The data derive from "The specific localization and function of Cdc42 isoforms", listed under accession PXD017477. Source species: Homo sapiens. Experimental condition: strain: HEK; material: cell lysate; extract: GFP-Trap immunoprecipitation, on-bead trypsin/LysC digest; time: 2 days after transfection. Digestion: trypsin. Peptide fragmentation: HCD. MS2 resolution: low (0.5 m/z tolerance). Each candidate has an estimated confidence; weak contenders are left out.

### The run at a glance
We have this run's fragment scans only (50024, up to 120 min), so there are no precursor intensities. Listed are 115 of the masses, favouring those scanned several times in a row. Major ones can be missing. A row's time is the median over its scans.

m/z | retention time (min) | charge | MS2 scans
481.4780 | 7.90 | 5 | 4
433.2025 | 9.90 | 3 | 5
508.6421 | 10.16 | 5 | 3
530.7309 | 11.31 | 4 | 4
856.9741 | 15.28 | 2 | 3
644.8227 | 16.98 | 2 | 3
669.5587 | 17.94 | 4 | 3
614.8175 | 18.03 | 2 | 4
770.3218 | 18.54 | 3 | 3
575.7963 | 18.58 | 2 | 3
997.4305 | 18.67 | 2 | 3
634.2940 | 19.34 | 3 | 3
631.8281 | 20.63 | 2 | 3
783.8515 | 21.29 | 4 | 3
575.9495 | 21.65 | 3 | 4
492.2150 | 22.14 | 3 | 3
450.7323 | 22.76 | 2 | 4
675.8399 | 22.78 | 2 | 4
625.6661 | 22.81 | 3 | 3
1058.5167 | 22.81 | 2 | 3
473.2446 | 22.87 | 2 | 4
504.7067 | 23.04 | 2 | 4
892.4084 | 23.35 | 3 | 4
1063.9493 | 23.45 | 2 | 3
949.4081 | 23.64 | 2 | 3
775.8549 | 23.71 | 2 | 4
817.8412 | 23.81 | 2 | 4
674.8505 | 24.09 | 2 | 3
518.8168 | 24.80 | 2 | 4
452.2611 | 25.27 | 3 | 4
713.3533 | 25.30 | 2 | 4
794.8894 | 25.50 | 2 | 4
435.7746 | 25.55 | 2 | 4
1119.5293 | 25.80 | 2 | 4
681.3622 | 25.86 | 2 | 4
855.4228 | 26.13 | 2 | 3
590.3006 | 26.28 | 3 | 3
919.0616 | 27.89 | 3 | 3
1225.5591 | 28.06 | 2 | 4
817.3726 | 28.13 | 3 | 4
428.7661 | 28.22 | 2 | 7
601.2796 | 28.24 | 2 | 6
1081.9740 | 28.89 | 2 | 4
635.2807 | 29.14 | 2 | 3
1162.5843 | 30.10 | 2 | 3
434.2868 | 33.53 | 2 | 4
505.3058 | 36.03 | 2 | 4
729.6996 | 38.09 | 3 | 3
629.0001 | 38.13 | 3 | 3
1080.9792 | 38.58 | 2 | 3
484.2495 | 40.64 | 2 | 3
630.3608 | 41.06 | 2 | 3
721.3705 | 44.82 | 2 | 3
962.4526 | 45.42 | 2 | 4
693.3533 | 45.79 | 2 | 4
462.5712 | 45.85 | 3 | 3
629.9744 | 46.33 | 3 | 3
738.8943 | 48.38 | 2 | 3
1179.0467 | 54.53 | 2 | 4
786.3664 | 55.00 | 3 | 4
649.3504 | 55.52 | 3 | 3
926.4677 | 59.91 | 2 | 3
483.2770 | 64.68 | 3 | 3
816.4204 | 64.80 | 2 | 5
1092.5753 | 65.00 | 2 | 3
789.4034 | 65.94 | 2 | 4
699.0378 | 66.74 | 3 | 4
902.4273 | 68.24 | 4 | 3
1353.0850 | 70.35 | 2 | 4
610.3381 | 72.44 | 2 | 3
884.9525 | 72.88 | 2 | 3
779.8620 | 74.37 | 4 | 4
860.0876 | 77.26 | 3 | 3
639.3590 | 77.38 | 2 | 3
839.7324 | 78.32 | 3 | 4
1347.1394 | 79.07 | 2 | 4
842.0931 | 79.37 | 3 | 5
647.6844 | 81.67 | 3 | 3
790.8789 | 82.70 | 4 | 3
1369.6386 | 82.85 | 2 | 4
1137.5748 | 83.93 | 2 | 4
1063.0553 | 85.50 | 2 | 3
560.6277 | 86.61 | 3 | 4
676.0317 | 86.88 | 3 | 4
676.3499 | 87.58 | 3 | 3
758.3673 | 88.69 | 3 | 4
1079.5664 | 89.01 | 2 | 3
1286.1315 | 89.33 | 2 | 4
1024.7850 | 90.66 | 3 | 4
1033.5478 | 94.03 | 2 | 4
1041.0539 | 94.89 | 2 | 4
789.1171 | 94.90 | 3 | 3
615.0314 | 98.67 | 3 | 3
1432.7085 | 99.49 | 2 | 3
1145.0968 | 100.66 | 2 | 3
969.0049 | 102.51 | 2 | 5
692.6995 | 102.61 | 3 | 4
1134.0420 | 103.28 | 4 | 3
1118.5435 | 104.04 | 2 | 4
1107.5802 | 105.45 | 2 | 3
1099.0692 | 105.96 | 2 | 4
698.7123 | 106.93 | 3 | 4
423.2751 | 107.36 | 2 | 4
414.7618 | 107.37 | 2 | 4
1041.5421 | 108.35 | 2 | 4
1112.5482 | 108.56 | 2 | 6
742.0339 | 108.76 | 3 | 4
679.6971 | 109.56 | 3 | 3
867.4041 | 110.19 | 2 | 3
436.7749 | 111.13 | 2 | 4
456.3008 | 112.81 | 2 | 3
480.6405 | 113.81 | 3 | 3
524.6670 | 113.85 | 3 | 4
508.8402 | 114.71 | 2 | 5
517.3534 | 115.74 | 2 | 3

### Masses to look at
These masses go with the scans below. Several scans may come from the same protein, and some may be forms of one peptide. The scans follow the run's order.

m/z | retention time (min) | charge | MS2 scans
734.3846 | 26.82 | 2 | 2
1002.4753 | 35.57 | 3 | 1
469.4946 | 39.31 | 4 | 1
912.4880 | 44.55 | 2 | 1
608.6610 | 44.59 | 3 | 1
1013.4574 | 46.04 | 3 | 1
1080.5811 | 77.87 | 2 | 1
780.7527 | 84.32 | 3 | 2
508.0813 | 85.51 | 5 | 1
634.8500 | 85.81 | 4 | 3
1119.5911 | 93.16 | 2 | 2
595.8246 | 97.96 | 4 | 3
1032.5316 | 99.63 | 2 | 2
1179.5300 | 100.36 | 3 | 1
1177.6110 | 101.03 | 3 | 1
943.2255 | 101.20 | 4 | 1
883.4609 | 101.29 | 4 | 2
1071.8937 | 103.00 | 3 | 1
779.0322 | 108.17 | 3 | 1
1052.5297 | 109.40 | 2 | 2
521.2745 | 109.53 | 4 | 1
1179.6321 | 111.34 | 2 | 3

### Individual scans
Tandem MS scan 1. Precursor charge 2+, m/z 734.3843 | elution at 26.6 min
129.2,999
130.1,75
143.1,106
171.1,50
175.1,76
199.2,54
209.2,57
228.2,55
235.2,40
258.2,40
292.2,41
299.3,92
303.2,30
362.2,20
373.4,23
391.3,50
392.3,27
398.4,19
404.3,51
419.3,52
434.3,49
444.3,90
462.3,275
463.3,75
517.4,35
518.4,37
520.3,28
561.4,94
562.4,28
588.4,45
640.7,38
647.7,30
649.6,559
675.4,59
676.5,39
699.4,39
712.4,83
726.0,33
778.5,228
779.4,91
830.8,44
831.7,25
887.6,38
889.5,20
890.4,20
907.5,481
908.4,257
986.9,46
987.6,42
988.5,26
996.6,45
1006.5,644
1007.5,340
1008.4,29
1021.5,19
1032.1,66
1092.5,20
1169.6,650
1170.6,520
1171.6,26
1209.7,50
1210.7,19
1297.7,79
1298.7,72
Suggested sequence: AVKYVECSALTQR (very likely, 90%)
Protein: a variant or close relative of Cell division control protein 42 homolog (CDC42, P60953)
Labelled peaks: 143.1 [a(2)], 171.1 [b(2)], 175.1 [y(1)], 299.3 [b(3)], 303.2 [y(2)], 404.3 [y(3)], 434.3 [a(4)], 444.3 [b(4)-H2O], 462.3 [b(4)], 463.3 [b(4) isotope], 517.4 [y(4)], 561.4 [b(5)], 562.4 [b(5) isotope], 588.4 [y(5)], 649.6 [y(11)++], 675.4 [y(6)], 778.5 [y(7)], 779.4 [y(7) isotope], 889.5 [y(8)-H2O], 890.4 [y(8)-NH3], 907.5 [y(8)], 908.4 [y(8) isotope], 1006.5 [y(9)], 1007.5 [y(9) isotope], 1169.6 [y(10)], 1170.6 [y(10) isotope], 1297.7 [y(11)], 1298.7 [y(11) isotope]

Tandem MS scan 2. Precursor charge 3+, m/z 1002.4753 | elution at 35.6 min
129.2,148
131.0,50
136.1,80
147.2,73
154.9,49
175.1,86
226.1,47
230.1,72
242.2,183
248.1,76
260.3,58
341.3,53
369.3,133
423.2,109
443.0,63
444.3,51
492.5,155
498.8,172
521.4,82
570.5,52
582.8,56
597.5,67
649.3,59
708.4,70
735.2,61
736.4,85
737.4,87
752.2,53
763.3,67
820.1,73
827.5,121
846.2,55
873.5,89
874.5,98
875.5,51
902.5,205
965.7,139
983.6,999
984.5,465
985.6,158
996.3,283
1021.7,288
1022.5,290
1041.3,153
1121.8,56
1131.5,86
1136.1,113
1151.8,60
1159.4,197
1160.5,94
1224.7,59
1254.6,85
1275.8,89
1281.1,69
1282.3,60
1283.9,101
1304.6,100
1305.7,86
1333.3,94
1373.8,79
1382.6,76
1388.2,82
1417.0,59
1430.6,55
Suggested sequence: IQVDTFKQNENGEYTDHLHSASCQIK (very likely, 90%)
Protein: Upstream-binding protein 1 (UBP1, Q9NZI7)
Labelled peaks: 129.2 [y(1)-H2O], 136.1 [imm(Y)], 147.2 [y(1)], 242.2 [b(2)], 260.3 [y(2)], 341.3 [b(3)], 649.3 [y(6)], 736.4 [y(7)], 873.5 [y(8)], 1151.8 [y(20)++], 1275.8 [y(22)++], 1333.3 [y(23)++], 1382.6 [y(24)++]

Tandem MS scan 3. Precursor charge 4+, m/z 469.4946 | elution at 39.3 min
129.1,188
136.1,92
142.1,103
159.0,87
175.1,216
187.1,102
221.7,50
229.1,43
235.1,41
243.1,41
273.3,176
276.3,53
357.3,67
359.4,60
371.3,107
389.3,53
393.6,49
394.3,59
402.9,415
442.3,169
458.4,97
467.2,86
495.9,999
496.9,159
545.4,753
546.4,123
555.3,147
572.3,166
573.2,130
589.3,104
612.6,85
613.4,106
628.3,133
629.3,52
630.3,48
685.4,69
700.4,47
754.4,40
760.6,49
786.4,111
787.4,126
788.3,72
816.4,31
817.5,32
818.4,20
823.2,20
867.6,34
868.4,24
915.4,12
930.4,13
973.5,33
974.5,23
Suggested sequence: EQLSSLQEELESLLEK (near certain, 99%)
Protein: Transcription initiation factor TFIID subunit 7 (TAF7, Q15545)
Labelled peaks: 129.1 [y(1)-H2O], 273.3 [b(5)++], 276.3 [y(2)], 371.3 [b(3)], 389.3 [y(3)], 458.4 [b(8)++ or b(4)], 545.4 [b(5) or y(9)++], 589.3 [y(5)], 786.4 [b(7)], 915.4 [b(8)]

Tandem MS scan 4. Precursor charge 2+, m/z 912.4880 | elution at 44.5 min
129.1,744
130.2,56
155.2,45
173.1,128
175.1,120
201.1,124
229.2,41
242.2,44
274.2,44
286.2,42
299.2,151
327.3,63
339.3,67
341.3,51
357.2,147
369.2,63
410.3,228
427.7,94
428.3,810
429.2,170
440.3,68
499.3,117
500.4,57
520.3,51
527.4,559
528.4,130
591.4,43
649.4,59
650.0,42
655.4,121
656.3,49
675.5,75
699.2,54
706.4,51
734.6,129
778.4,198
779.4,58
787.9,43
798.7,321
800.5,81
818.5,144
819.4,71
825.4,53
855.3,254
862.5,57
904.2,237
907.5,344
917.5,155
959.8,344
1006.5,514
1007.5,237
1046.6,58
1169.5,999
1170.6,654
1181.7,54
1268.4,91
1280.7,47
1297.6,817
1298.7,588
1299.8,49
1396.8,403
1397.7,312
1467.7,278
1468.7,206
Relative to scan 1, this peptide measures about 356.21 Da heavier. Recurring here: that scan's y(1), y(6), y(7), y(8), y(9), y(10), y(11) and y(11)++. Moved by the same mass: scan 1's b(2) to 527.4 (b(5) here), b(3) to 655.4 (b(6) here), b(4) to 818.5 (b(7) here), b(5) to 917.5 (b(8) here).
Suggested sequence: DLKAVKYVECSALTQR (very likely, 90%)
Protein: a variant or close relative of Cell division control protein 42 homolog (CDC42, P60953)
Labelled peaks: 175.1 [y(1)], 201.1 [a(2)], 229.2 [b(2)], 286.2 [y(2)-NH3], 339.3 [b(3)-H2O], 357.2 [b(3)], 410.3 [b(4)-H2O], 428.3 [b(4)], 429.2 [b(4) isotope], 499.3 [a(5) or y(4)-H2O], 527.4 [b(5)], 528.4 [b(5) isotope], 649.4 [y(11)++], 655.4 [b(6)], 656.3 [b(6) isotope], 675.5 [y(6)], 699.2 [y(12)++], 734.6 [y(13)++], 778.4 [y(7)], 779.4 [y(7) isotope], 798.7 [y(14)++], 800.5 [b(7)-H2O], 818.5 [b(7)], 819.4 [b(7) isotope], 855.3 [y(15)++], 907.5 [y(8)], 917.5 [b(8)], 1006.5 [y(9)], 1007.5 [y(9) isotope], 1046.6 [b(9)], 1169.5 [y(10)], 1170.6 [y(10) isotope], 1280.7 [y(11)-NH3], 1297.6 [y(11)], 1298.7 [y(11) isotope], 1396.8 [y(12)], 1397.7 [y(12) isotope], 1467.7 [y(13)], 1468.7 [y(13) isotope]

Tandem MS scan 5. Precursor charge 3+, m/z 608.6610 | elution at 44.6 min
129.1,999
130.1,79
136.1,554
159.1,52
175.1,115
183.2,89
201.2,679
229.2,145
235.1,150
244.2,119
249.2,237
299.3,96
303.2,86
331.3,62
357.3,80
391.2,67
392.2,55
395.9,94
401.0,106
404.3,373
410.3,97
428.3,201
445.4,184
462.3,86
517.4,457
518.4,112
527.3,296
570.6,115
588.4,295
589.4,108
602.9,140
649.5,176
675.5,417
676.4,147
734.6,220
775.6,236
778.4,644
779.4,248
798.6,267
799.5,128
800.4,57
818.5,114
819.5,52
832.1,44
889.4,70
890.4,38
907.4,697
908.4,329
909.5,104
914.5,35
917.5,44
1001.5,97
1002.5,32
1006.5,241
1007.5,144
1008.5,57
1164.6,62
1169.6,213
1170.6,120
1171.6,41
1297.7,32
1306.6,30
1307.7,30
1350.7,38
The same neutral mass as scan 4, in a different charge state and at about the same time. The peaks in common include that scan's y(7), y(8), y(9), y(10), y(11), y(11)++, y(13)++ and y(14)++.
Suggested sequence: DLKAVKYVECSALTQR (very likely, 90%)
Protein: a variant or close relative of Cell division control protein 42 homolog (CDC42, P60953)
Labelled peaks: 136.1 [imm(Y)], 175.1 [y(1)], 201.2 [a(2)], 229.2 [b(2)], 303.2 [y(2)], 357.3 [b(3)], 404.3 [y(3)], 428.3 [b(4)], 445.4 [y(8)-H2O++], 517.4 [y(4)], 518.4 [y(4) isotope], 527.3 [b(5)], 570.6 [y(15)+++], 588.4 [y(5)], 589.4 [y(5) isotope], 602.9 [parent-H2O+++], 649.5 [y(11)++], 675.5 [y(6)], 676.4 [y(6) isotope], 734.6 [y(13)++], 778.4 [y(7)], 779.4 [y(7) isotope], 798.6 [y(14)++], 818.5 [b(7)], 819.5 [b(7) isotope], 889.4 [y(8)-H2O], 907.4 [y(8)], 908.4 [y(8) isotope], 917.5 [b(8)], 1006.5 [y(9)], 1007.5 [y(9) isotope], 1169.6 [y(10)], 1170.6 [y(10) isotope], 1297.7 [y(11)], 1307.7 [b(12)]

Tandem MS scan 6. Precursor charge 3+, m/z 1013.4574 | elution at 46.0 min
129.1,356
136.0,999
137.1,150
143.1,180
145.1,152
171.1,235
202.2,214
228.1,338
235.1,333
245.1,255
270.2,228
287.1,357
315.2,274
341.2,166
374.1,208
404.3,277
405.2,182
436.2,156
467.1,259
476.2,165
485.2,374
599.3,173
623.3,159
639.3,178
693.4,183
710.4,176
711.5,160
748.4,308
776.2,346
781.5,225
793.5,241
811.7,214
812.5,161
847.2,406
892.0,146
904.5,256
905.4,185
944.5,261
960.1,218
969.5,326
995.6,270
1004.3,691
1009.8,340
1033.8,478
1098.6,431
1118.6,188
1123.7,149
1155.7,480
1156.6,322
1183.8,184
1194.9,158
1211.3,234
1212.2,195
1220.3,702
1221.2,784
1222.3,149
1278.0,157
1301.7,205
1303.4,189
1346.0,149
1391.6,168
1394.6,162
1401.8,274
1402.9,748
Suggested sequence: KSPATPQAKPDGVTATAADEEEDEYSGGLC isolated at M+1 (very likely, 90%)
Protein: Gamma-soluble NSF attachment protein (NAPG, Q99747)
Labelled peaks: 136.0 [imm(Y)], 235.1 [y(2)], 436.2 [y(5)], 485.2 [b(5)], 599.3 [y(6)], 639.3 [b(13)++], 693.4 [b(7)-NH3], 710.4 [b(7)], 776.2 [b(16)++], 781.5 [b(8)], 811.7 [b(17)++], 847.2 [b(18)++], 904.5 [b(19)++], 960.1 [b(20)-H2O++], 969.5 [b(20)++], 1033.8 [b(21)++], 1155.7 [b(23)++], 1211.3 [b(24)-H2O++], 1220.3 [b(24)++], 1301.7 [b(25)++]

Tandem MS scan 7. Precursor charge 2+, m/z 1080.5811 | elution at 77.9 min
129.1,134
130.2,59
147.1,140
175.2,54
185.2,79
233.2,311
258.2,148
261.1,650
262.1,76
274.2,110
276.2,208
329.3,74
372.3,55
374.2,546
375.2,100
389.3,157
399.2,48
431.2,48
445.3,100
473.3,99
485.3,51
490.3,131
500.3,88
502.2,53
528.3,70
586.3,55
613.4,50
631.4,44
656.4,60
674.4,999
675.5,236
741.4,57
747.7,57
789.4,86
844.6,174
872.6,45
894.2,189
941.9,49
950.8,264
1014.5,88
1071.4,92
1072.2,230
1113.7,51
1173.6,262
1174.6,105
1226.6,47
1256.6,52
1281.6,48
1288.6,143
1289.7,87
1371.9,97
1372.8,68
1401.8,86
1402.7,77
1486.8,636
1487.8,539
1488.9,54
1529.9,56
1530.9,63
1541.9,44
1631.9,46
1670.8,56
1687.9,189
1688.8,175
Suggested sequence: FLLVGTQIDLRDDPSTIEK (near certain, 99%)
Protein: Cell division control protein 42 homolog (CDC42, P60953)
Labelled peaks: 129.1 [y(1)-H2O], 147.1 [y(1)], 233.2 [a(2)], 258.2 [y(2)-H2O], 261.1 [b(2)], 276.2 [y(2)], 372.3 [y(3)-NH3], 374.2 [b(3)], 375.2 [b(3) isotope], 389.3 [y(3)], 445.3 [a(4)], 473.3 [b(4)], 490.3 [y(4)], 502.2 [a(5)], 613.4 [b(6)-H2O], 631.4 [b(6)], 656.4 [y(6)-H2O], 674.4 [y(6)], 675.5 [y(6) isotope], 741.4 [b(7)-H2O], 789.4 [y(7)], 844.6 [y(15)++ or a(8)], 872.6 [b(8)], 894.2 [y(16)++], 950.8 [y(17)++], 1071.4 [parent-H2O++], 1173.6 [y(10)], 1174.6 [y(10) isotope], 1256.6 [b(11)], 1288.6 [y(11)], 1289.7 [y(11) isotope], 1371.9 [b(12)], 1372.8 [b(12) isotope], 1401.8 [y(12)], 1402.7 [y(12) isotope], 1486.8 [b(13)], 1487.8 [b(13) isotope], 1529.9 [y(13)], 1530.9 [y(13) isotope], 1687.9 [y(15)], 1688.8 [y(15) isotope]

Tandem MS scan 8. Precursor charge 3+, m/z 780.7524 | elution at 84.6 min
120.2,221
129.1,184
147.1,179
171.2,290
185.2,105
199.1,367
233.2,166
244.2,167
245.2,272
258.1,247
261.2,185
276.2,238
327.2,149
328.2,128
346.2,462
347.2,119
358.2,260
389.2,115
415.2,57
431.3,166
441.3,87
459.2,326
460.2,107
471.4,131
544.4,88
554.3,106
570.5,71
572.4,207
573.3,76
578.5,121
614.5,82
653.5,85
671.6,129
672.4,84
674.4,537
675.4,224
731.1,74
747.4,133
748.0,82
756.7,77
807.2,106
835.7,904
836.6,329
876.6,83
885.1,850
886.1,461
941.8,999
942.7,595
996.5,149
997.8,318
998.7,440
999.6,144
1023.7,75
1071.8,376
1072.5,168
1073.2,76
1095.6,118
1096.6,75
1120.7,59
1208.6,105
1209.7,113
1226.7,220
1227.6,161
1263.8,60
Suggested sequence: TPFLLVGTQIDLRD[-18.0106]DPSTIEK (toss-up, 40%) or TPFLLVGTQIDLRDD[-18.0106]PSTIEK (toss-up, 40%) or TPFLLVGTQID[-18.0106]LRDDPSTIEK (long shot, 5%)
The peaks do not settle the modification site.
Protein: Cell division control protein 42 homolog (CDC42, P60953)
Labelled peaks (best match): 120.2 [imm(F)], 129.1 [y(1)-H2O], 147.1 [y(1)], 171.2 [a(2)], 199.1 [b(2)], 258.1 [y(2)-H2O], 276.2 [y(2)], 346.2 [b(3)], 389.2 [y(3)], 415.2 [b(8)++], 431.3 [a(4)], 441.3 [b(4)-H2O], 459.2 [b(4)], 460.2 [b(4) isotope], 544.4 [a(5)], 554.3 [b(5)-H2O], 572.4 [b(5)], 573.3 [b(5) isotope], 578.5 [y(10)++], 653.5 [b(6)-H2O], 674.4 [y(6)], 675.4 [y(6) isotope], 747.4 [y(20)+++ or y(13)-H2O++], 756.7 [y(13)++], 807.2 [y(14)++], 835.7 [y(15)++], 885.1 [y(16)++], 941.8 [y(17)++], 997.8 [y(18)++], 1071.8 [y(19)++]

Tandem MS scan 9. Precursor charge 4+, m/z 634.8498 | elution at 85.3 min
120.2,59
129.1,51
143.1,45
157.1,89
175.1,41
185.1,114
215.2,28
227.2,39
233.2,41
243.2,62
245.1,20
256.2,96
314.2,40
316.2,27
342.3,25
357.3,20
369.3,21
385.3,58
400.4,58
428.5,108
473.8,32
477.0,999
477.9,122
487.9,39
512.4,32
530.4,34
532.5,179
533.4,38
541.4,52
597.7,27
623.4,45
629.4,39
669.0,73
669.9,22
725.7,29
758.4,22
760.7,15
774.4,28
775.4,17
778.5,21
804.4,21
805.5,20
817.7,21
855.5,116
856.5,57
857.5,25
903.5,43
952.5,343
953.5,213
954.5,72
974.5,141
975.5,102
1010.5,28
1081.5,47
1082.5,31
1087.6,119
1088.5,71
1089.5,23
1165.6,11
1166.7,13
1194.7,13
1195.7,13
Suggested sequence: GLKNVFDEAILAALEPPETQPKR (near certain, 99%)
Protein: a variant or close relative of Cell division control protein 42 homolog (CDC42, P60953)
Labelled peaks: 120.2 [imm(F)], 143.1 [a(2)], 157.1 [y(1)-H2O], 175.1 [y(1)], 385.3 [a(4)], 400.4 [y(3)], 428.5 [y(7)++], 477.0 [y(8)++], 487.9 [b(9)++], 512.4 [b(5)], 541.4 [y(9)++], 629.4 [y(5)], 669.0 [y(12)++], 758.4 [y(6)], 774.4 [b(7)], 775.4 [b(7) isotope], 855.5 [y(7)], 856.5 [y(7) isotope], 903.5 [b(8)], 952.5 [y(8)], 953.5 [y(8) isotope], 974.5 [b(9)], 975.5 [b(9) isotope], 1081.5 [y(9)], 1082.5 [y(9) isotope], 1087.6 [b(10)], 1088.5 [b(10) isotope], 1194.7 [y(10)]

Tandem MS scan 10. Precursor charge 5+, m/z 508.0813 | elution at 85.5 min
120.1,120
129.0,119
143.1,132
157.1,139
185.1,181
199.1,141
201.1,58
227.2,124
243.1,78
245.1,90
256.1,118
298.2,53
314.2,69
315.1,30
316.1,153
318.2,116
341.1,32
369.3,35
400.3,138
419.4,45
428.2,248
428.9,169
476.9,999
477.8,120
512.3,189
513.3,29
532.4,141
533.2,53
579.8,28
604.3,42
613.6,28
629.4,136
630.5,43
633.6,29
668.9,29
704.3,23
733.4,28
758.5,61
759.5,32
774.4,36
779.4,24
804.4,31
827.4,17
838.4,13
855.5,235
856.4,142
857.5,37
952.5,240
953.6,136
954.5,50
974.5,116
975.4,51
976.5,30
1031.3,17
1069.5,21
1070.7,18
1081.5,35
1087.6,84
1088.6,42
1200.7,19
The same neutral mass as scan 9, at another charge and at about the same time. Recurring here: scan 9's y(5), y(6), y(7), y(7)++, y(8), y(8)++, y(9) and y(12)++.
Suggested sequence: GLKNVFDEAILAALEPPETQPKR (near certain, 99%)
Protein: a variant or close relative of Cell division control protein 42 homolog (CDC42, P60953)
Labelled peaks: 120.1 [imm(F)], 143.1 [a(2)], 157.1 [y(1)-H2O], 400.3 [y(3)], 428.2 [y(7)++], 476.9 [y(8)++], 512.3 [b(5)], 513.3 [b(5) isotope], 629.4 [y(5)], 630.5 [y(5) isotope], 633.6 [y(11)++], 668.9 [y(12)++], 758.5 [y(6)], 759.5 [y(6) isotope], 774.4 [b(7)], 855.5 [y(7)], 856.4 [y(7) isotope], 952.5 [y(8)], 953.6 [y(8) isotope], 974.5 [b(9)], 975.4 [b(9) isotope], 1081.5 [y(9)], 1087.6 [b(10)], 1088.6 [b(10) isotope], 1200.7 [b(11)]

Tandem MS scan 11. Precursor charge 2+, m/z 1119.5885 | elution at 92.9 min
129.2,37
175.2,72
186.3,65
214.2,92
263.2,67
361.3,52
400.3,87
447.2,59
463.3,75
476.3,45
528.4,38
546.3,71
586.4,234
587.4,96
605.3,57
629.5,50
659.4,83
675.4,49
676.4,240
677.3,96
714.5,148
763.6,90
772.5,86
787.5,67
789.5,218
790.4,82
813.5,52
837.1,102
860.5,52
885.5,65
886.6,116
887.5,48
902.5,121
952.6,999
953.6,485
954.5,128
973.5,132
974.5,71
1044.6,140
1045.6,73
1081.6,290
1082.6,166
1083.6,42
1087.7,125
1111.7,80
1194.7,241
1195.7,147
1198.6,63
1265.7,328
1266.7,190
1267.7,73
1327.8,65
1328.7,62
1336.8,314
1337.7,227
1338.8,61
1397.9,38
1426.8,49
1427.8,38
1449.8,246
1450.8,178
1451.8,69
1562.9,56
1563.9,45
Compared with scan 9, this peptide measures about 298.21 Da lighter. Shared peaks include scan 9's y(1), y(3), y(5), y(8), y(9) and y(10). Shifted by that mass: that scan's b(5) to 214.2 (b(2) here), b(7) to 476.3 (b(4) here), b(8) to 605.3 (b(5) here), b(9) to 676.4 (b(6) here), b(10) to 789.5 (b(7) here).
Suggested sequence: NVFDEAILAALEPPETQPKR (near certain, 99%)
Protein: a variant or close relative of Cell division control protein 42 homolog (CDC42, P60953)
Labelled peaks: 175.2 [y(1)], 186.3 [a(2)], 214.2 [b(2)], 361.3 [b(3)], 400.3 [y(3)], 476.3 [b(4)], 528.4 [y(4)], 605.3 [b(5)], 629.5 [y(5)], 659.4 [b(6)-NH3], 676.4 [b(6)], 677.3 [b(6) isotope], 772.5 [b(7)-NH3], 789.5 [b(7)], 790.4 [b(7) isotope], 885.5 [b(8)-NH3], 902.5 [b(8)], 952.6 [y(8)], 953.6 [y(8) isotope], 973.5 [b(9)], 974.5 [b(9) isotope], 1044.6 [b(10)], 1045.6 [b(10) isotope], 1081.6 [y(9)], 1082.6 [y(9) isotope], 1194.7 [y(10)], 1195.7 [y(10) isotope], 1265.7 [y(11)], 1266.7 [y(11) isotope], 1336.8 [y(12)], 1337.7 [y(12) isotope], 1449.8 [y(13)], 1450.8 [y(13) isotope], 1562.9 [y(14)], 1563.9 [y(14) isotope]

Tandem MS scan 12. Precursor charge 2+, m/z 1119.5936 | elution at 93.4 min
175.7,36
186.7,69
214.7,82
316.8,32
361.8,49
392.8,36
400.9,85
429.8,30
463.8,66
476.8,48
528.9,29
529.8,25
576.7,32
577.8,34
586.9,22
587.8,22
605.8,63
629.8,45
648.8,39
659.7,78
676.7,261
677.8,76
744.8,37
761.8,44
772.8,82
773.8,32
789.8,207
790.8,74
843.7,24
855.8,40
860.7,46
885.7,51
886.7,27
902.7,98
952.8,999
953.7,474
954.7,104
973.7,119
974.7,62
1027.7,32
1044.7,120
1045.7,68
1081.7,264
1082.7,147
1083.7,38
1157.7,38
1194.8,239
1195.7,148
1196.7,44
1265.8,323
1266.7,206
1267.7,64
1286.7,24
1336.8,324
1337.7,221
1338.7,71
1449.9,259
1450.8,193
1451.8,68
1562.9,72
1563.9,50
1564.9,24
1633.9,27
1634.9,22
The same precursor as scan 11. Recurring here: scan 11's b(10), y(8), y(9), y(10), y(11), y(12), y(13) and y(14).
Suggested sequence: NVFDEAILAALEPPETQPKR (near certain, 99%)
Protein: a variant or close relative of Cell division control protein 42 homolog (CDC42, P60953)
Labelled peaks: 676.7 [b(6)], 677.8 [b(6) isotope], 772.8 [b(7)-NH3], 773.8 [b(7)-NH3 isotope], 789.8 [b(7)], 790.8 [b(7) isotope], 855.8 [y(7)], 885.7 [b(8)-NH3], 886.7 [b(8)-NH3 isotope], 902.7 [b(8)], 952.8 [y(8)], 953.7 [y(8) isotope], 973.7 [b(9)], 974.7 [b(9) isotope], 1027.7 [b(10)-NH3], 1044.7 [b(10)], 1045.7 [b(10) isotope], 1081.7 [y(9)], 1082.7 [y(9) isotope], 1157.7 [b(11)], 1194.8 [y(10)], 1195.7 [y(10) isotope], 1265.8 [y(11)], 1266.7 [y(11) isotope], 1286.7 [b(12)], 1336.8 [y(12)], 1337.7 [y(12) isotope], 1449.9 [y(13)], 1450.8 [y(13) isotope], 1562.9 [y(14)], 1563.9 [y(14) isotope], 1633.9 [y(15)], 1634.9 [y(15) isotope]

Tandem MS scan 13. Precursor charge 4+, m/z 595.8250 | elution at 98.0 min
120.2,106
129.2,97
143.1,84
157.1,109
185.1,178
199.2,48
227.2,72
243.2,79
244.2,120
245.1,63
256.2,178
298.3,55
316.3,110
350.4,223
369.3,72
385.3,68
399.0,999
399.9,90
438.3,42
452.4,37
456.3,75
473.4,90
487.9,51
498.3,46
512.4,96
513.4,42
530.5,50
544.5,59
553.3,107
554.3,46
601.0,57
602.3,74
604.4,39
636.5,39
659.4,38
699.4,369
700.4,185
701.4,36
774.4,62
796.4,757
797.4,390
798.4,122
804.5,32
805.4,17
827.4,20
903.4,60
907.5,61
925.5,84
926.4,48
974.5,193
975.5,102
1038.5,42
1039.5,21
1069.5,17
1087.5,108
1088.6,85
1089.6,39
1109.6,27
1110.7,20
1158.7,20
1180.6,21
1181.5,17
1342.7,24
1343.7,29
Compared with scan 9, this peptide measures about 156.10 Da lighter. The peaks in common include scan 9's b(5), b(7), b(8), b(9), b(9)++ and b(10). Shifted by that mass, divided by the ion's charge: scan 9's y(3) to 244.2 (y(2) here), y(5) to 473.4 (y(4) here), y(6) to 602.3 (y(5) here), y(7) to 699.4 (y(6) here), y(7)++ to 350.4 (y(6)++ here).
Suggested sequence: GLKNVFDEAILAALEPPETQPK (near certain, 99%)
Protein: a variant or close relative of Cell division control protein 42 homolog (CDC42, P60953)
Labelled peaks: 120.2 [imm(F)], 129.2 [y(1)-H2O], 143.1 [a(2)], 227.2 [y(2)-NH3], 244.2 [y(2)], 350.4 [y(6)++], 385.3 [a(4)], 399.0 [y(7)++], 452.4 [b(8)++], 456.3 [y(4)-NH3], 473.4 [y(4)], 487.9 [b(9)++], 512.4 [b(5)], 513.4 [b(5) isotope], 544.5 [b(10)++], 601.0 [b(11)++], 602.3 [y(5)], 636.5 [b(12)++], 659.4 [b(6)], 699.4 [y(6)], 700.4 [y(6) isotope], 774.4 [b(7)], 796.4 [y(7)], 797.4 [y(7) isotope], 903.4 [b(8)], 907.5 [y(8)-H2O], 925.5 [y(8)], 926.4 [y(8) isotope], 974.5 [b(9)], 975.5 [b(9) isotope], 1038.5 [y(9)], 1039.5 [y(9) isotope], 1087.5 [b(10)], 1088.6 [b(10) isotope], 1109.6 [y(10)], 1110.7 [y(10) isotope], 1180.6 [y(11)], 1181.5 [y(11) isotope], 1342.7 [b(13)]

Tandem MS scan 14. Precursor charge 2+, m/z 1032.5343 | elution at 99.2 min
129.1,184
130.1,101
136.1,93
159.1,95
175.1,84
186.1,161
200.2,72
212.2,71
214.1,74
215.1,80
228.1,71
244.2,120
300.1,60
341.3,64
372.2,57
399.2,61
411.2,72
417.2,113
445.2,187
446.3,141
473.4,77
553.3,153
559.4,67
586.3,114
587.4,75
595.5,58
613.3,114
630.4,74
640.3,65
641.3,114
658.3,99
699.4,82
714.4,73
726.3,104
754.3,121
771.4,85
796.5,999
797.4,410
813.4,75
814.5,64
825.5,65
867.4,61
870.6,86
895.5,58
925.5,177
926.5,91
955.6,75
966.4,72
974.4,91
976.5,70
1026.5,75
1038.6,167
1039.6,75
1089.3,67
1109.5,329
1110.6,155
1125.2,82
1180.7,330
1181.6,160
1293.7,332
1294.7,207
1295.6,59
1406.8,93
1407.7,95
Against scan 13, this peptide measures about 316.22 Da lighter. Shared peaks include that scan's y(2), y(4), y(6), y(7), y(8), y(9), y(10) and y(11). Moved by the same mass: scan 13's b(9) to 658.3 (b(6) here), b(10) to 771.4 (b(7) here), b(13) to 1026.5 (b(10) here).
Suggested sequence: NVFD[-18.0106]EAILAALEPPETQPK (toss-up, 55%) or NVFDE[-18.0106]AILAALEPPETQPK (long shot, 30%)
The peaks do not settle the modification site.
Protein: a variant or close relative of Cell division control protein 42 homolog (CDC42, P60953)
Labelled peaks (best match): 129.1 [y(1)-H2O], 186.1 [a(2)], 214.1 [b(2)], 244.2 [y(2)], 372.2 [y(3)], 473.4 [y(4)], 559.4 [a(5)], 630.4 [a(6)], 640.3 [b(6)-H2O], 641.3 [b(6)-NH3], 658.3 [b(6)], 699.4 [y(6)], 754.3 [b(7)-NH3], 771.4 [b(7)], 796.5 [y(7)], 797.4 [y(7) isotope], 867.4 [b(8)-NH3], 925.5 [y(8)], 926.5 [y(8) isotope], 955.6 [b(9)], 1026.5 [b(10)], 1038.6 [y(9)], 1039.6 [y(9) isotope], 1109.5 [y(10)], 1110.6 [y(10) isotope], 1180.7 [y(11)], 1181.6 [y(11) isotope], 1293.7 [y(12)], 1294.7 [y(12) isotope], 1406.8 [y(13)], 1407.7 [y(13) isotope]

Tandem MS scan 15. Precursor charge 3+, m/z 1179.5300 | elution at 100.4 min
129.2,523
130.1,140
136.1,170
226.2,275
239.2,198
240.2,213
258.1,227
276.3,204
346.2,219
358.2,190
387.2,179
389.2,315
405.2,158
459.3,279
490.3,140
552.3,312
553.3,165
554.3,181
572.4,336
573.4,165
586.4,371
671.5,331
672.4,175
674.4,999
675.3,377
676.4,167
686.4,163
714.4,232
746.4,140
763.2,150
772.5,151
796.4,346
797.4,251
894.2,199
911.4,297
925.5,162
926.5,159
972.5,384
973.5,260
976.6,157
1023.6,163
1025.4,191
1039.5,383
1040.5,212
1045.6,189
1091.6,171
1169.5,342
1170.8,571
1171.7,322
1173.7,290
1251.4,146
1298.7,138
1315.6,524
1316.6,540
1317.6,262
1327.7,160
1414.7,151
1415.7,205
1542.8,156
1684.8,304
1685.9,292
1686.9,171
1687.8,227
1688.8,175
Suggested sequence: SLKELDQGTPQYMENMEQVFEQCQQFEEK (very likely, 90%)
Protein: Protein kinase C and casein kinase substrate in neurons protein 2 (PACSIN2, Q9UNF0)
Labelled peaks: 129.2 [y(1)-H2O], 136.1 [imm(Y)], 258.1 [y(2)-H2O], 276.3 [y(2)], 387.2 [y(3)-H2O], 405.2 [y(3)], 552.3 [y(4)], 554.3 [b(5)-NH3], 686.4 [b(6)], 746.4 [b(13)++], 796.4 [b(7)-H2O], 911.4 [y(7)], 972.5 [b(9)], 973.5 [b(9) isotope], 1023.6 [y(16)++], 1039.5 [y(8)], 1040.5 [y(8) isotope], 1170.8 [y(18)++], 1173.7 [parent-H2O+++], 1315.6 [y(10)], 1316.6 [y(10) isotope], 1414.7 [y(11)], 1542.8 [y(12)]

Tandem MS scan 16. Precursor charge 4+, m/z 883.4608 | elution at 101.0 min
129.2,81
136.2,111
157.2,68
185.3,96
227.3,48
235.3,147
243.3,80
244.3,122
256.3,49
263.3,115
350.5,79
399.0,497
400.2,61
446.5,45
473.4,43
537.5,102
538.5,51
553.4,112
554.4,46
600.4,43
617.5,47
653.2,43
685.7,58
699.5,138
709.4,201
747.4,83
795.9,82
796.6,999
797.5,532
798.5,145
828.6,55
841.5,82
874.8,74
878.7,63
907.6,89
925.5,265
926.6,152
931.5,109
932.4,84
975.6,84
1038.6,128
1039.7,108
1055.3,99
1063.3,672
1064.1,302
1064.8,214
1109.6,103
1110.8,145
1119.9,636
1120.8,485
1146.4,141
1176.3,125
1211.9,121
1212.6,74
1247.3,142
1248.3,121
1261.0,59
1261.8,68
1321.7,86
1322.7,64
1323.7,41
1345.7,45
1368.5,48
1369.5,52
Against scan 13, the neutral mass is about 1150.54 Da heavier. Shared peaks include that scan's y(4), y(6), y(6)++, y(7), y(7)++, y(8), y(9) and y(10). Moved by the same mass, divided by the ion's charge: that scan's b(9)++ to 1063.3 (b(19)++ here), b(10)++ to 1119.9 (b(20)++ here), b(11)++ to 1176.3 (b(21)++ here), b(12)++ to 1211.9 (b(22)++ here).
Suggested sequence: YVECSALTQRGLKNVFDEAILAALEPPETQPK (very likely, 90%)
Protein: a variant or close relative of Cell division control protein 42 homolog (CDC42, P60953)
Labelled peaks: 129.2 [y(1)-H2O], 136.2 [imm(Y)], 227.3 [y(2)-NH3], 235.3 [a(2)], 244.3 [y(2)], 263.3 [b(2)], 350.5 [y(6)++], 399.0 [y(7)++], 473.4 [y(4)], 653.2 [b(6)], 699.5 [y(6)], 709.4 [b(19)+++], 796.6 [y(7)], 797.5 [y(7) isotope], 907.6 [y(8)-H2O], 925.5 [y(8)], 926.6 [y(8) isotope], 1038.6 [y(9)], 1063.3 [b(19)++], 1109.6 [y(10)], 1110.8 [b(20)-H2O++], 1119.9 [b(20)++], 1176.3 [b(21)++], 1211.9 [b(22)++], 1247.3 [b(23)++], 1321.7 [b(12)], 1322.7 [b(12) isotope], 1368.5 [b(25)++]

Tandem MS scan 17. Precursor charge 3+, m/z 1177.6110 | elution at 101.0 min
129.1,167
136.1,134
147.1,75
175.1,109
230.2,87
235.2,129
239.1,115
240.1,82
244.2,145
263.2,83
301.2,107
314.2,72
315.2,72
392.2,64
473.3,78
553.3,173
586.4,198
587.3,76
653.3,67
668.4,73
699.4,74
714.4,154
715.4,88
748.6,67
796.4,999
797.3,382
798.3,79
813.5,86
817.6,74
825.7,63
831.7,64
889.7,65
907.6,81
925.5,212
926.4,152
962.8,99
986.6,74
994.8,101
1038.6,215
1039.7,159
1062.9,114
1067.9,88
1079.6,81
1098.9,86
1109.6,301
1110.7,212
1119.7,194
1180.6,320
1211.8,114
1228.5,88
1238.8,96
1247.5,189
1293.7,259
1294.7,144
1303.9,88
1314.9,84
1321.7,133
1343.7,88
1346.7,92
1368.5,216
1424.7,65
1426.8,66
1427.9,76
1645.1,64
The same neutral mass as scan 16, at another charge and at about the same time. Recurring here: that scan's b(25)++, y(2), y(4), y(6), y(7), y(8), y(9) and y(10).
Suggested sequence: YVECSALTQRGLKNVFDEAILAALEPPETQPK (very likely, 90%)
Protein: a variant or close relative of Cell division control protein 42 homolog (CDC42, P60953)
Labelled peaks: 129.1 [y(1)-H2O], 136.1 [imm(Y)], 147.1 [y(1)], 235.2 [a(2)], 244.2 [y(2)], 263.2 [b(2)], 392.2 [b(3)], 473.3 [y(4)], 653.3 [b(6)], 699.4 [y(6)], 796.4 [y(7)], 797.3 [y(7) isotope], 925.5 [y(8)], 926.4 [y(8) isotope], 962.8 [b(17)++], 1038.6 [y(9)], 1039.7 [y(9) isotope], 1062.9 [b(19)++], 1109.6 [y(10)], 1110.7 [y(10) isotope], 1119.7 [b(20)++], 1180.6 [y(11)], 1211.8 [b(22)++], 1247.5 [b(23)++], 1293.7 [y(12)], 1294.7 [y(12) isotope], 1303.9 [b(24)++], 1321.7 [b(12)], 1368.5 [b(25)++]

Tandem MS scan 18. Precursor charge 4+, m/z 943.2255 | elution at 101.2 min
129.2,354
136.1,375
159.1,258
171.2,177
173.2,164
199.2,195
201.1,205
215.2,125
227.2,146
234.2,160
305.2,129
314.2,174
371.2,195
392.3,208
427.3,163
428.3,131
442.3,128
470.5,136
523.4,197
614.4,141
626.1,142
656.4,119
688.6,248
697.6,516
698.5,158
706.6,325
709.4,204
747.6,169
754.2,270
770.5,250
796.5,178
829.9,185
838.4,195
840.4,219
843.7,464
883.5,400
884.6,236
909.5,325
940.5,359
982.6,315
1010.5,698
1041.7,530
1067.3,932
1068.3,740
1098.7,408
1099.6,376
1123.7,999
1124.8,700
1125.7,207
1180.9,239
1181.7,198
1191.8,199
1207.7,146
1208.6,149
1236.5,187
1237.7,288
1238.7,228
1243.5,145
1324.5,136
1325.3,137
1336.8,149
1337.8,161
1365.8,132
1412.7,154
Suggested sequence: VTIRGENLGTGPTDLIGLTICGHNCLLT[-18.0106]AEWM[+15.9949]SASK (long shot, 10%) or VTIRGENLGTGPTDLIGLTICGH[+15.9949]NCLLT[-18.0106]AEWMSASK (long shot, 10%) or VTIRGENLGTGPTDLIGLTICGHNCLLTAE[-18.0106]WM[+15.9949]SASK (long shot, 10%)
The peaks do not settle the modification site.
Protein: Exocyst complex component 2 (EXOC2, Q96KP1), if the peptide is right
Labelled peaks (best match): 129.2 [y(1)-H2O], 159.1 [imm(W)], 173.2 [a(2)], 201.1 [b(2)], 234.2 [y(2)], 305.2 [y(3)], 314.2 [b(3)], 392.3 [y(4)], 442.3 [b(8)++ or a(4)], 656.4 [b(6)], 706.6 [b(14)++], 770.5 [b(7)], 883.5 [b(8)], 884.6 [b(8) isotope], 940.5 [b(9)], 1041.7 [b(10)], 1067.3 [y(20)++], 1098.7 [b(11)], 1123.7 [y(21)++], 1237.7 [y(23)++], 1325.3 [b(26)++], 1336.8 [y(25)++]

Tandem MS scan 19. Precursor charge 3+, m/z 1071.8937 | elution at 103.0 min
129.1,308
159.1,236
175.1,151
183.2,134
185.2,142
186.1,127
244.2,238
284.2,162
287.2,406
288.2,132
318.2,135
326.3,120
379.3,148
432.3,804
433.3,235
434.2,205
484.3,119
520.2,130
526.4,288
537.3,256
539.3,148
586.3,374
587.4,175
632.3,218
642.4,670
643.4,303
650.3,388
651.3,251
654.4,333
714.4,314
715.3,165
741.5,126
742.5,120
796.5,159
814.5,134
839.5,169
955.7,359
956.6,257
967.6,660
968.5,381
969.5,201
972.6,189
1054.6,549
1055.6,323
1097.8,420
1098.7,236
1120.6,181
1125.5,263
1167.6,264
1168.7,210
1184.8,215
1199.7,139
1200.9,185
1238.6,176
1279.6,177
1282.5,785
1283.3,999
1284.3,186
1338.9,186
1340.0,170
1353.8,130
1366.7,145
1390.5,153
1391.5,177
Suggested sequence: TGQFCLPVSLEKPPQ[+0.9840]AYSVLSPEVPLPGMK (toss-up, 45%) or TGQFCLPVSLEKPPQAYSVLSPEVPLPGMK isolated at M+1 (long shot, 35%)
Deamidation and a 13C precursor both add about 1 Da.
Protein: Dedicator of cytokinesis protein 7 (DOCK7, Q96N67), if the peptide is right
Labelled peaks (best match): 129.1 [y(1)-H2O], 159.1 [b(2)], 287.2 [b(3)], 318.2 [y(3)-NH3], 432.3 [y(4)], 433.3 [y(4) isotope], 484.3 [y(9)++], 520.2 [b(5)-NH3], 537.3 [b(5)], 632.3 [b(6)-H2O], 642.4 [y(6)], 643.4 [y(6) isotope], 650.3 [b(6)], 741.5 [y(7)], 967.6 [y(9)], 968.5 [y(9) isotope], 1054.6 [y(10)], 1055.6 [y(10) isotope], 1167.6 [y(11)], 1168.7 [y(11) isotope], 1184.8 [y(22)++], 1282.5 [y(24)++], 1353.8 [y(13)]

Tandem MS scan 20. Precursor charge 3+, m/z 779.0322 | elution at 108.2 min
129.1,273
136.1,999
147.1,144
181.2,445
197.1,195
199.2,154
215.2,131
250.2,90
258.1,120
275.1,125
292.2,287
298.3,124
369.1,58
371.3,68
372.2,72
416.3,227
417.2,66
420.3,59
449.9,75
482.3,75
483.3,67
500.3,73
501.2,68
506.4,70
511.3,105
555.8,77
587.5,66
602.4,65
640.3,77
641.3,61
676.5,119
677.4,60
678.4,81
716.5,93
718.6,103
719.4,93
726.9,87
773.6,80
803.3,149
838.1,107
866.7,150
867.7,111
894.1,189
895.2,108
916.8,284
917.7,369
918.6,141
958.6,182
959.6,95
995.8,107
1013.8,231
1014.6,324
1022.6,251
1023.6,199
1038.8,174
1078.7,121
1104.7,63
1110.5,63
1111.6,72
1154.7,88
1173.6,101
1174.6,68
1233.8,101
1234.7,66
Suggested sequence: YQQELEEEIKELYENFCK (very likely, 90%)
Protein: Atlastin-3 (ATL3, Q6DD88)
Labelled peaks: 129.1 [y(1)-H2O], 136.1 [imm(Y)], 147.1 [y(1)], 199.2 [y(3)++], 250.2 [y(2)], 275.1 [b(2)-NH3 or b(4)++], 292.2 [b(2)], 420.3 [b(3)], 511.3 [y(4)], 587.5 [y(9)++], 640.3 [y(5)], 803.3 [y(6)], 894.1 [y(14)++], 958.6 [y(15)++], 1022.6 [y(16)++], 1173.6 [y(9)], 1174.6 [y(9) isotope]

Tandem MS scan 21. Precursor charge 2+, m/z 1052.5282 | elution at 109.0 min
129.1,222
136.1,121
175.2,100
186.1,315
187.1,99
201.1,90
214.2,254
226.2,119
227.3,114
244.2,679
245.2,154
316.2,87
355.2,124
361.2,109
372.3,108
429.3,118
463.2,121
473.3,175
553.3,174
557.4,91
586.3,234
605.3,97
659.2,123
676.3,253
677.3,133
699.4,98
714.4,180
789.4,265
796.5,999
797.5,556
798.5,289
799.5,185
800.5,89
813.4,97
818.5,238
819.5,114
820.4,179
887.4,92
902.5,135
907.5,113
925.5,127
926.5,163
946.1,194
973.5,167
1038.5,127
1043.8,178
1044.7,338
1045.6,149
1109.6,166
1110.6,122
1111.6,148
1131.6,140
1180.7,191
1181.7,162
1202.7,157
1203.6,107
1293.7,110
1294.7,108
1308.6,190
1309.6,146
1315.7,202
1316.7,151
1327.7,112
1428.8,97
Against scan 11, this peptide measures about 134.12 Da lighter. The peaks in common include that scan's b(2), b(3), b(5), b(6), b(7), b(8), b(9) and b(10). Moved by the same mass: that scan's y(11) to 1131.6 (y(10) here), y(12) to 1202.7 (y(11) here), y(13) to 1315.7 (y(12) here), y(14) to 1428.8 (y(13) here).
Suggested sequence: NVFDEAILAALEPPETQPK and a sodium ion in place of a proton (+21.982 Da), position not fixed by the fragments (very likely, 90%)
Protein: a variant or close relative of Cell division control protein 42 homolog (CDC42, P60953)
Labelled peaks: 129.1 [y(1)-H2O], 186.1 [a(2)], 214.2 [b(2)], 226.2 [y(2)-H2O], 244.2 [y(2)], 355.2 [y(3)-NH3], 361.2 [b(3)], 372.3 [y(3)], 473.3 [y(4)], 605.3 [b(5)], 676.3 [b(6)], 677.3 [b(6) isotope], 699.4 [y(6)], 789.4 [b(7)], 796.5 [y(7)], 797.5 [y(7) isotope], 902.5 [b(8)], 946.1 [y(17)++], 973.5 [b(9)], 1043.8 [parent-H2O++], 1044.7 [b(10)], 1045.6 [b(10) isotope], 1131.6 [y(10)], 1202.7 [y(11)], 1203.6 [y(11) isotope], 1308.6 [b(12)], 1309.6 [b(12) isotope], 1315.7 [y(12)], 1316.7 [y(12) isotope], 1428.8 [y(13)]

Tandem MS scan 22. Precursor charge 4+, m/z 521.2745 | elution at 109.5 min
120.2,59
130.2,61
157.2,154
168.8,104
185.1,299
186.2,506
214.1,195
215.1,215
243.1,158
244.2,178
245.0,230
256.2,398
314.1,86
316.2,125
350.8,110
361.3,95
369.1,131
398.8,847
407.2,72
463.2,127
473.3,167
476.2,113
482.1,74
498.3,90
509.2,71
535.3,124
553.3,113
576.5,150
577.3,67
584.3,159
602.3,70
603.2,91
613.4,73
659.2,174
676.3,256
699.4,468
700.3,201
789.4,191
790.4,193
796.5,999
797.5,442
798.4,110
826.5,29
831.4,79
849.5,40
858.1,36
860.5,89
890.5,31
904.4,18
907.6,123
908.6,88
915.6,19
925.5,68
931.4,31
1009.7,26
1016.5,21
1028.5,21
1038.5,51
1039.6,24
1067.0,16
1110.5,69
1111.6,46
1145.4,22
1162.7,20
Compared with scan 21, the neutral mass is about 21.97 Da lighter. The peaks in common include that scan's b(2), b(3), b(6), b(7), y(2), y(4), y(6) and y(7).
Suggested sequence: NVFDEAILAALEPPETQPK (near certain, 99%)
Protein: a variant or close relative of Cell division control protein 42 homolog (CDC42, P60953)
Labelled peaks: 120.2 [imm(F)], 130.2 [y(1)-NH3], 186.2 [a(2)], 214.1 [b(2)], 244.2 [y(2)], 361.3 [b(3)], 398.8 [y(7)++], 463.2 [y(8)++], 473.3 [y(4)], 476.2 [b(4)], 584.3 [y(5)-H2O], 602.3 [y(5)], 659.2 [b(6)-NH3], 676.3 [b(6)], 699.4 [y(6)], 700.3 [y(6) isotope], 789.4 [b(7)], 796.5 [y(7)], 797.5 [y(7) isotope], 925.5 [y(8)], 1038.5 [y(9)], 1039.6 [y(9) isotope], 1162.7 [y(11)-H2O]

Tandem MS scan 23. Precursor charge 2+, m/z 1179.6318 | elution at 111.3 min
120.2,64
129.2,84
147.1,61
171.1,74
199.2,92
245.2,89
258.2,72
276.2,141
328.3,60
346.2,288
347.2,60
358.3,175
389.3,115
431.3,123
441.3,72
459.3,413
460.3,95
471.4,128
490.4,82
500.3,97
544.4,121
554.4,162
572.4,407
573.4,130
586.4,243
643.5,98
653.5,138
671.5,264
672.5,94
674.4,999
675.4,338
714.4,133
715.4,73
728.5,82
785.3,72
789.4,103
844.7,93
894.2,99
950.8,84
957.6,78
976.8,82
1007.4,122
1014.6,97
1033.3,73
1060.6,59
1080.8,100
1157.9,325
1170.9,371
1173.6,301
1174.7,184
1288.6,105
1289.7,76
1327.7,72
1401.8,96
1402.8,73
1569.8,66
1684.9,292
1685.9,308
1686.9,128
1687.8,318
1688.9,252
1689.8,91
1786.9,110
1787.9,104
Compared with scan 7, the neutral mass is about 198.10 Da heavier. Recurring here: that scan's y(6), y(7), y(10), y(11), y(12), y(15), y(16)++ and y(17)++. Shifted by that mass: scan 7's b(2) to 459.3 (b(4) here), b(3) to 572.4 (b(5) here), b(4) to 671.5 (b(6) here), b(12) to 1569.8 (b(14) here), b(13) to 1684.9 (b(15) here).
Suggested sequence: TPFLLVGTQIDLRDDPSTIEK (near certain, 99%)
Protein: Cell division control protein 42 homolog (CDC42, P60953)
Labelled peaks: 120.2 [imm(F)], 129.2 [y(1)-H2O], 147.1 [y(1)], 171.1 [a(2)], 199.2 [b(2)], 258.2 [y(2)-H2O], 276.2 [y(2)], 328.3 [b(3)-H2O], 346.2 [b(3)], 389.3 [y(3)], 431.3 [a(4)], 441.3 [b(4)-H2O], 459.3 [b(4)], 460.3 [b(4) isotope], 490.4 [y(4)], 544.4 [a(5)], 554.4 [b(5)-H2O], 572.4 [b(5)], 573.4 [b(5) isotope], 643.5 [a(6)], 653.5 [b(6)-H2O], 671.5 [b(6)], 672.5 [b(6) isotope], 674.4 [y(6)], 675.4 [y(6) isotope], 728.5 [b(7)], 789.4 [y(7)], 844.7 [y(15)++], 894.2 [y(16)++], 950.8 [y(17)++], 957.6 [b(9)], 1007.4 [y(18)++], 1060.6 [y(9)], 1080.8 [y(19)++], 1170.9 [parent-H2O++], 1173.6 [y(10)], 1174.7 [y(10) isotope], 1288.6 [y(11)], 1289.7 [y(11) isotope], 1401.8 [y(12)], 1402.8 [y(12) isotope], 1569.8 [b(14)], 1684.9 [b(15)], 1685.9 [b(15) isotope], 1687.8 [y(15)], 1688.9 [y(15) isotope], 1786.9 [y(16)], 1787.9 [y(16) isotope]

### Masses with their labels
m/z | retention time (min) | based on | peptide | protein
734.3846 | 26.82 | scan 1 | AVKYVECSALTQR | a variant or close relative of CDC42
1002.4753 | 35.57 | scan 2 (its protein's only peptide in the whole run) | IQVDTFKQNENGEYTDHLHSASCQIK | UBP1 (rests on one peptide)
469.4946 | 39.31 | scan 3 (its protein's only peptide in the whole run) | EQLSSLQEELESLLEK | TAF7 (rests on one peptide)
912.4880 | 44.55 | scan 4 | DLKAVKYVECSALTQR | a variant or close relative of CDC42
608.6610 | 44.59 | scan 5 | DLKAVKYVECSALTQR | a variant or close relative of CDC42
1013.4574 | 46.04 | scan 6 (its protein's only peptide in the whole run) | KSPATPQAKPDGVTATAADEEEDEYSGGLC isolated at M+1 | NAPG (rests on one peptide)
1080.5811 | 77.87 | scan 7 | FLLVGTQIDLRDDPSTIEK | CDC42
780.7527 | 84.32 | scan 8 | TPFLLVGTQIDLRD[-18.0106]DPSTIEK (site uncertain) | CDC42
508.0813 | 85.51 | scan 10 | GLKNVFDEAILAALEPPETQPKR | a variant or close relative of CDC42
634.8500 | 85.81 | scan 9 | GLKNVFDEAILAALEPPETQPKR | a variant or close relative of CDC42
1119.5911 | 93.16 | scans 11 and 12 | NVFDEAILAALEPPETQPKR | a variant or close relative of CDC42
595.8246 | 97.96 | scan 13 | GLKNVFDEAILAALEPPETQPK | a variant or close relative of CDC42
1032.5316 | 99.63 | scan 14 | NVFD[-18.0106]EAILAALEPPETQPK (site uncertain) | a variant or close relative of CDC42
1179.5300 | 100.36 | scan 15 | SLKELDQGTPQYMENMEQVFEQCQQFEEK | PACSIN2
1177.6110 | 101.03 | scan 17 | YVECSALTQRGLKNVFDEAILAALEPPETQPK | a variant or close relative of CDC42
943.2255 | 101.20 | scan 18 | VTIRGENLGTGPTDLIGLTICGHNCLLT[-18.0106]AEWM[+15.9949]SASK (only a guess) | EXOC2, if the peptide is right
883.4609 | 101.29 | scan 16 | YVECSALTQRGLKNVFDEAILAALEPPETQPK | a variant or close relative of CDC42
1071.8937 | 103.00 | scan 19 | TGQFCLPVSLEKPPQ[+0.9840]AYSVLSPEVPLPGMK (only a guess) | DOCK7, if the peptide is right
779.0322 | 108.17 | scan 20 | YQQELEEEIKELYENFCK | ATL3
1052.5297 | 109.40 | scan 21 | NVFDEAILAALEPPETQPK plus a sodium ion in place of a proton (+21.982 Da), site not determined | a variant or close relative of CDC42
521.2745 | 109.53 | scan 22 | NVFDEAILAALEPPETQPK | a variant or close relative of CDC42
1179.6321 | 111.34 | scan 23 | TPFLLVGTQIDLRDDPSTIEK | CDC42

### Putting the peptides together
- Scans 1, 4, 5, 7, 8, 9, 10, 11, 12, 13, 14, 16, 17, 21, 22 and 23: 9 peptides of Cell division control protein 42 homolog (CDC42, P60953) or of its close relatives.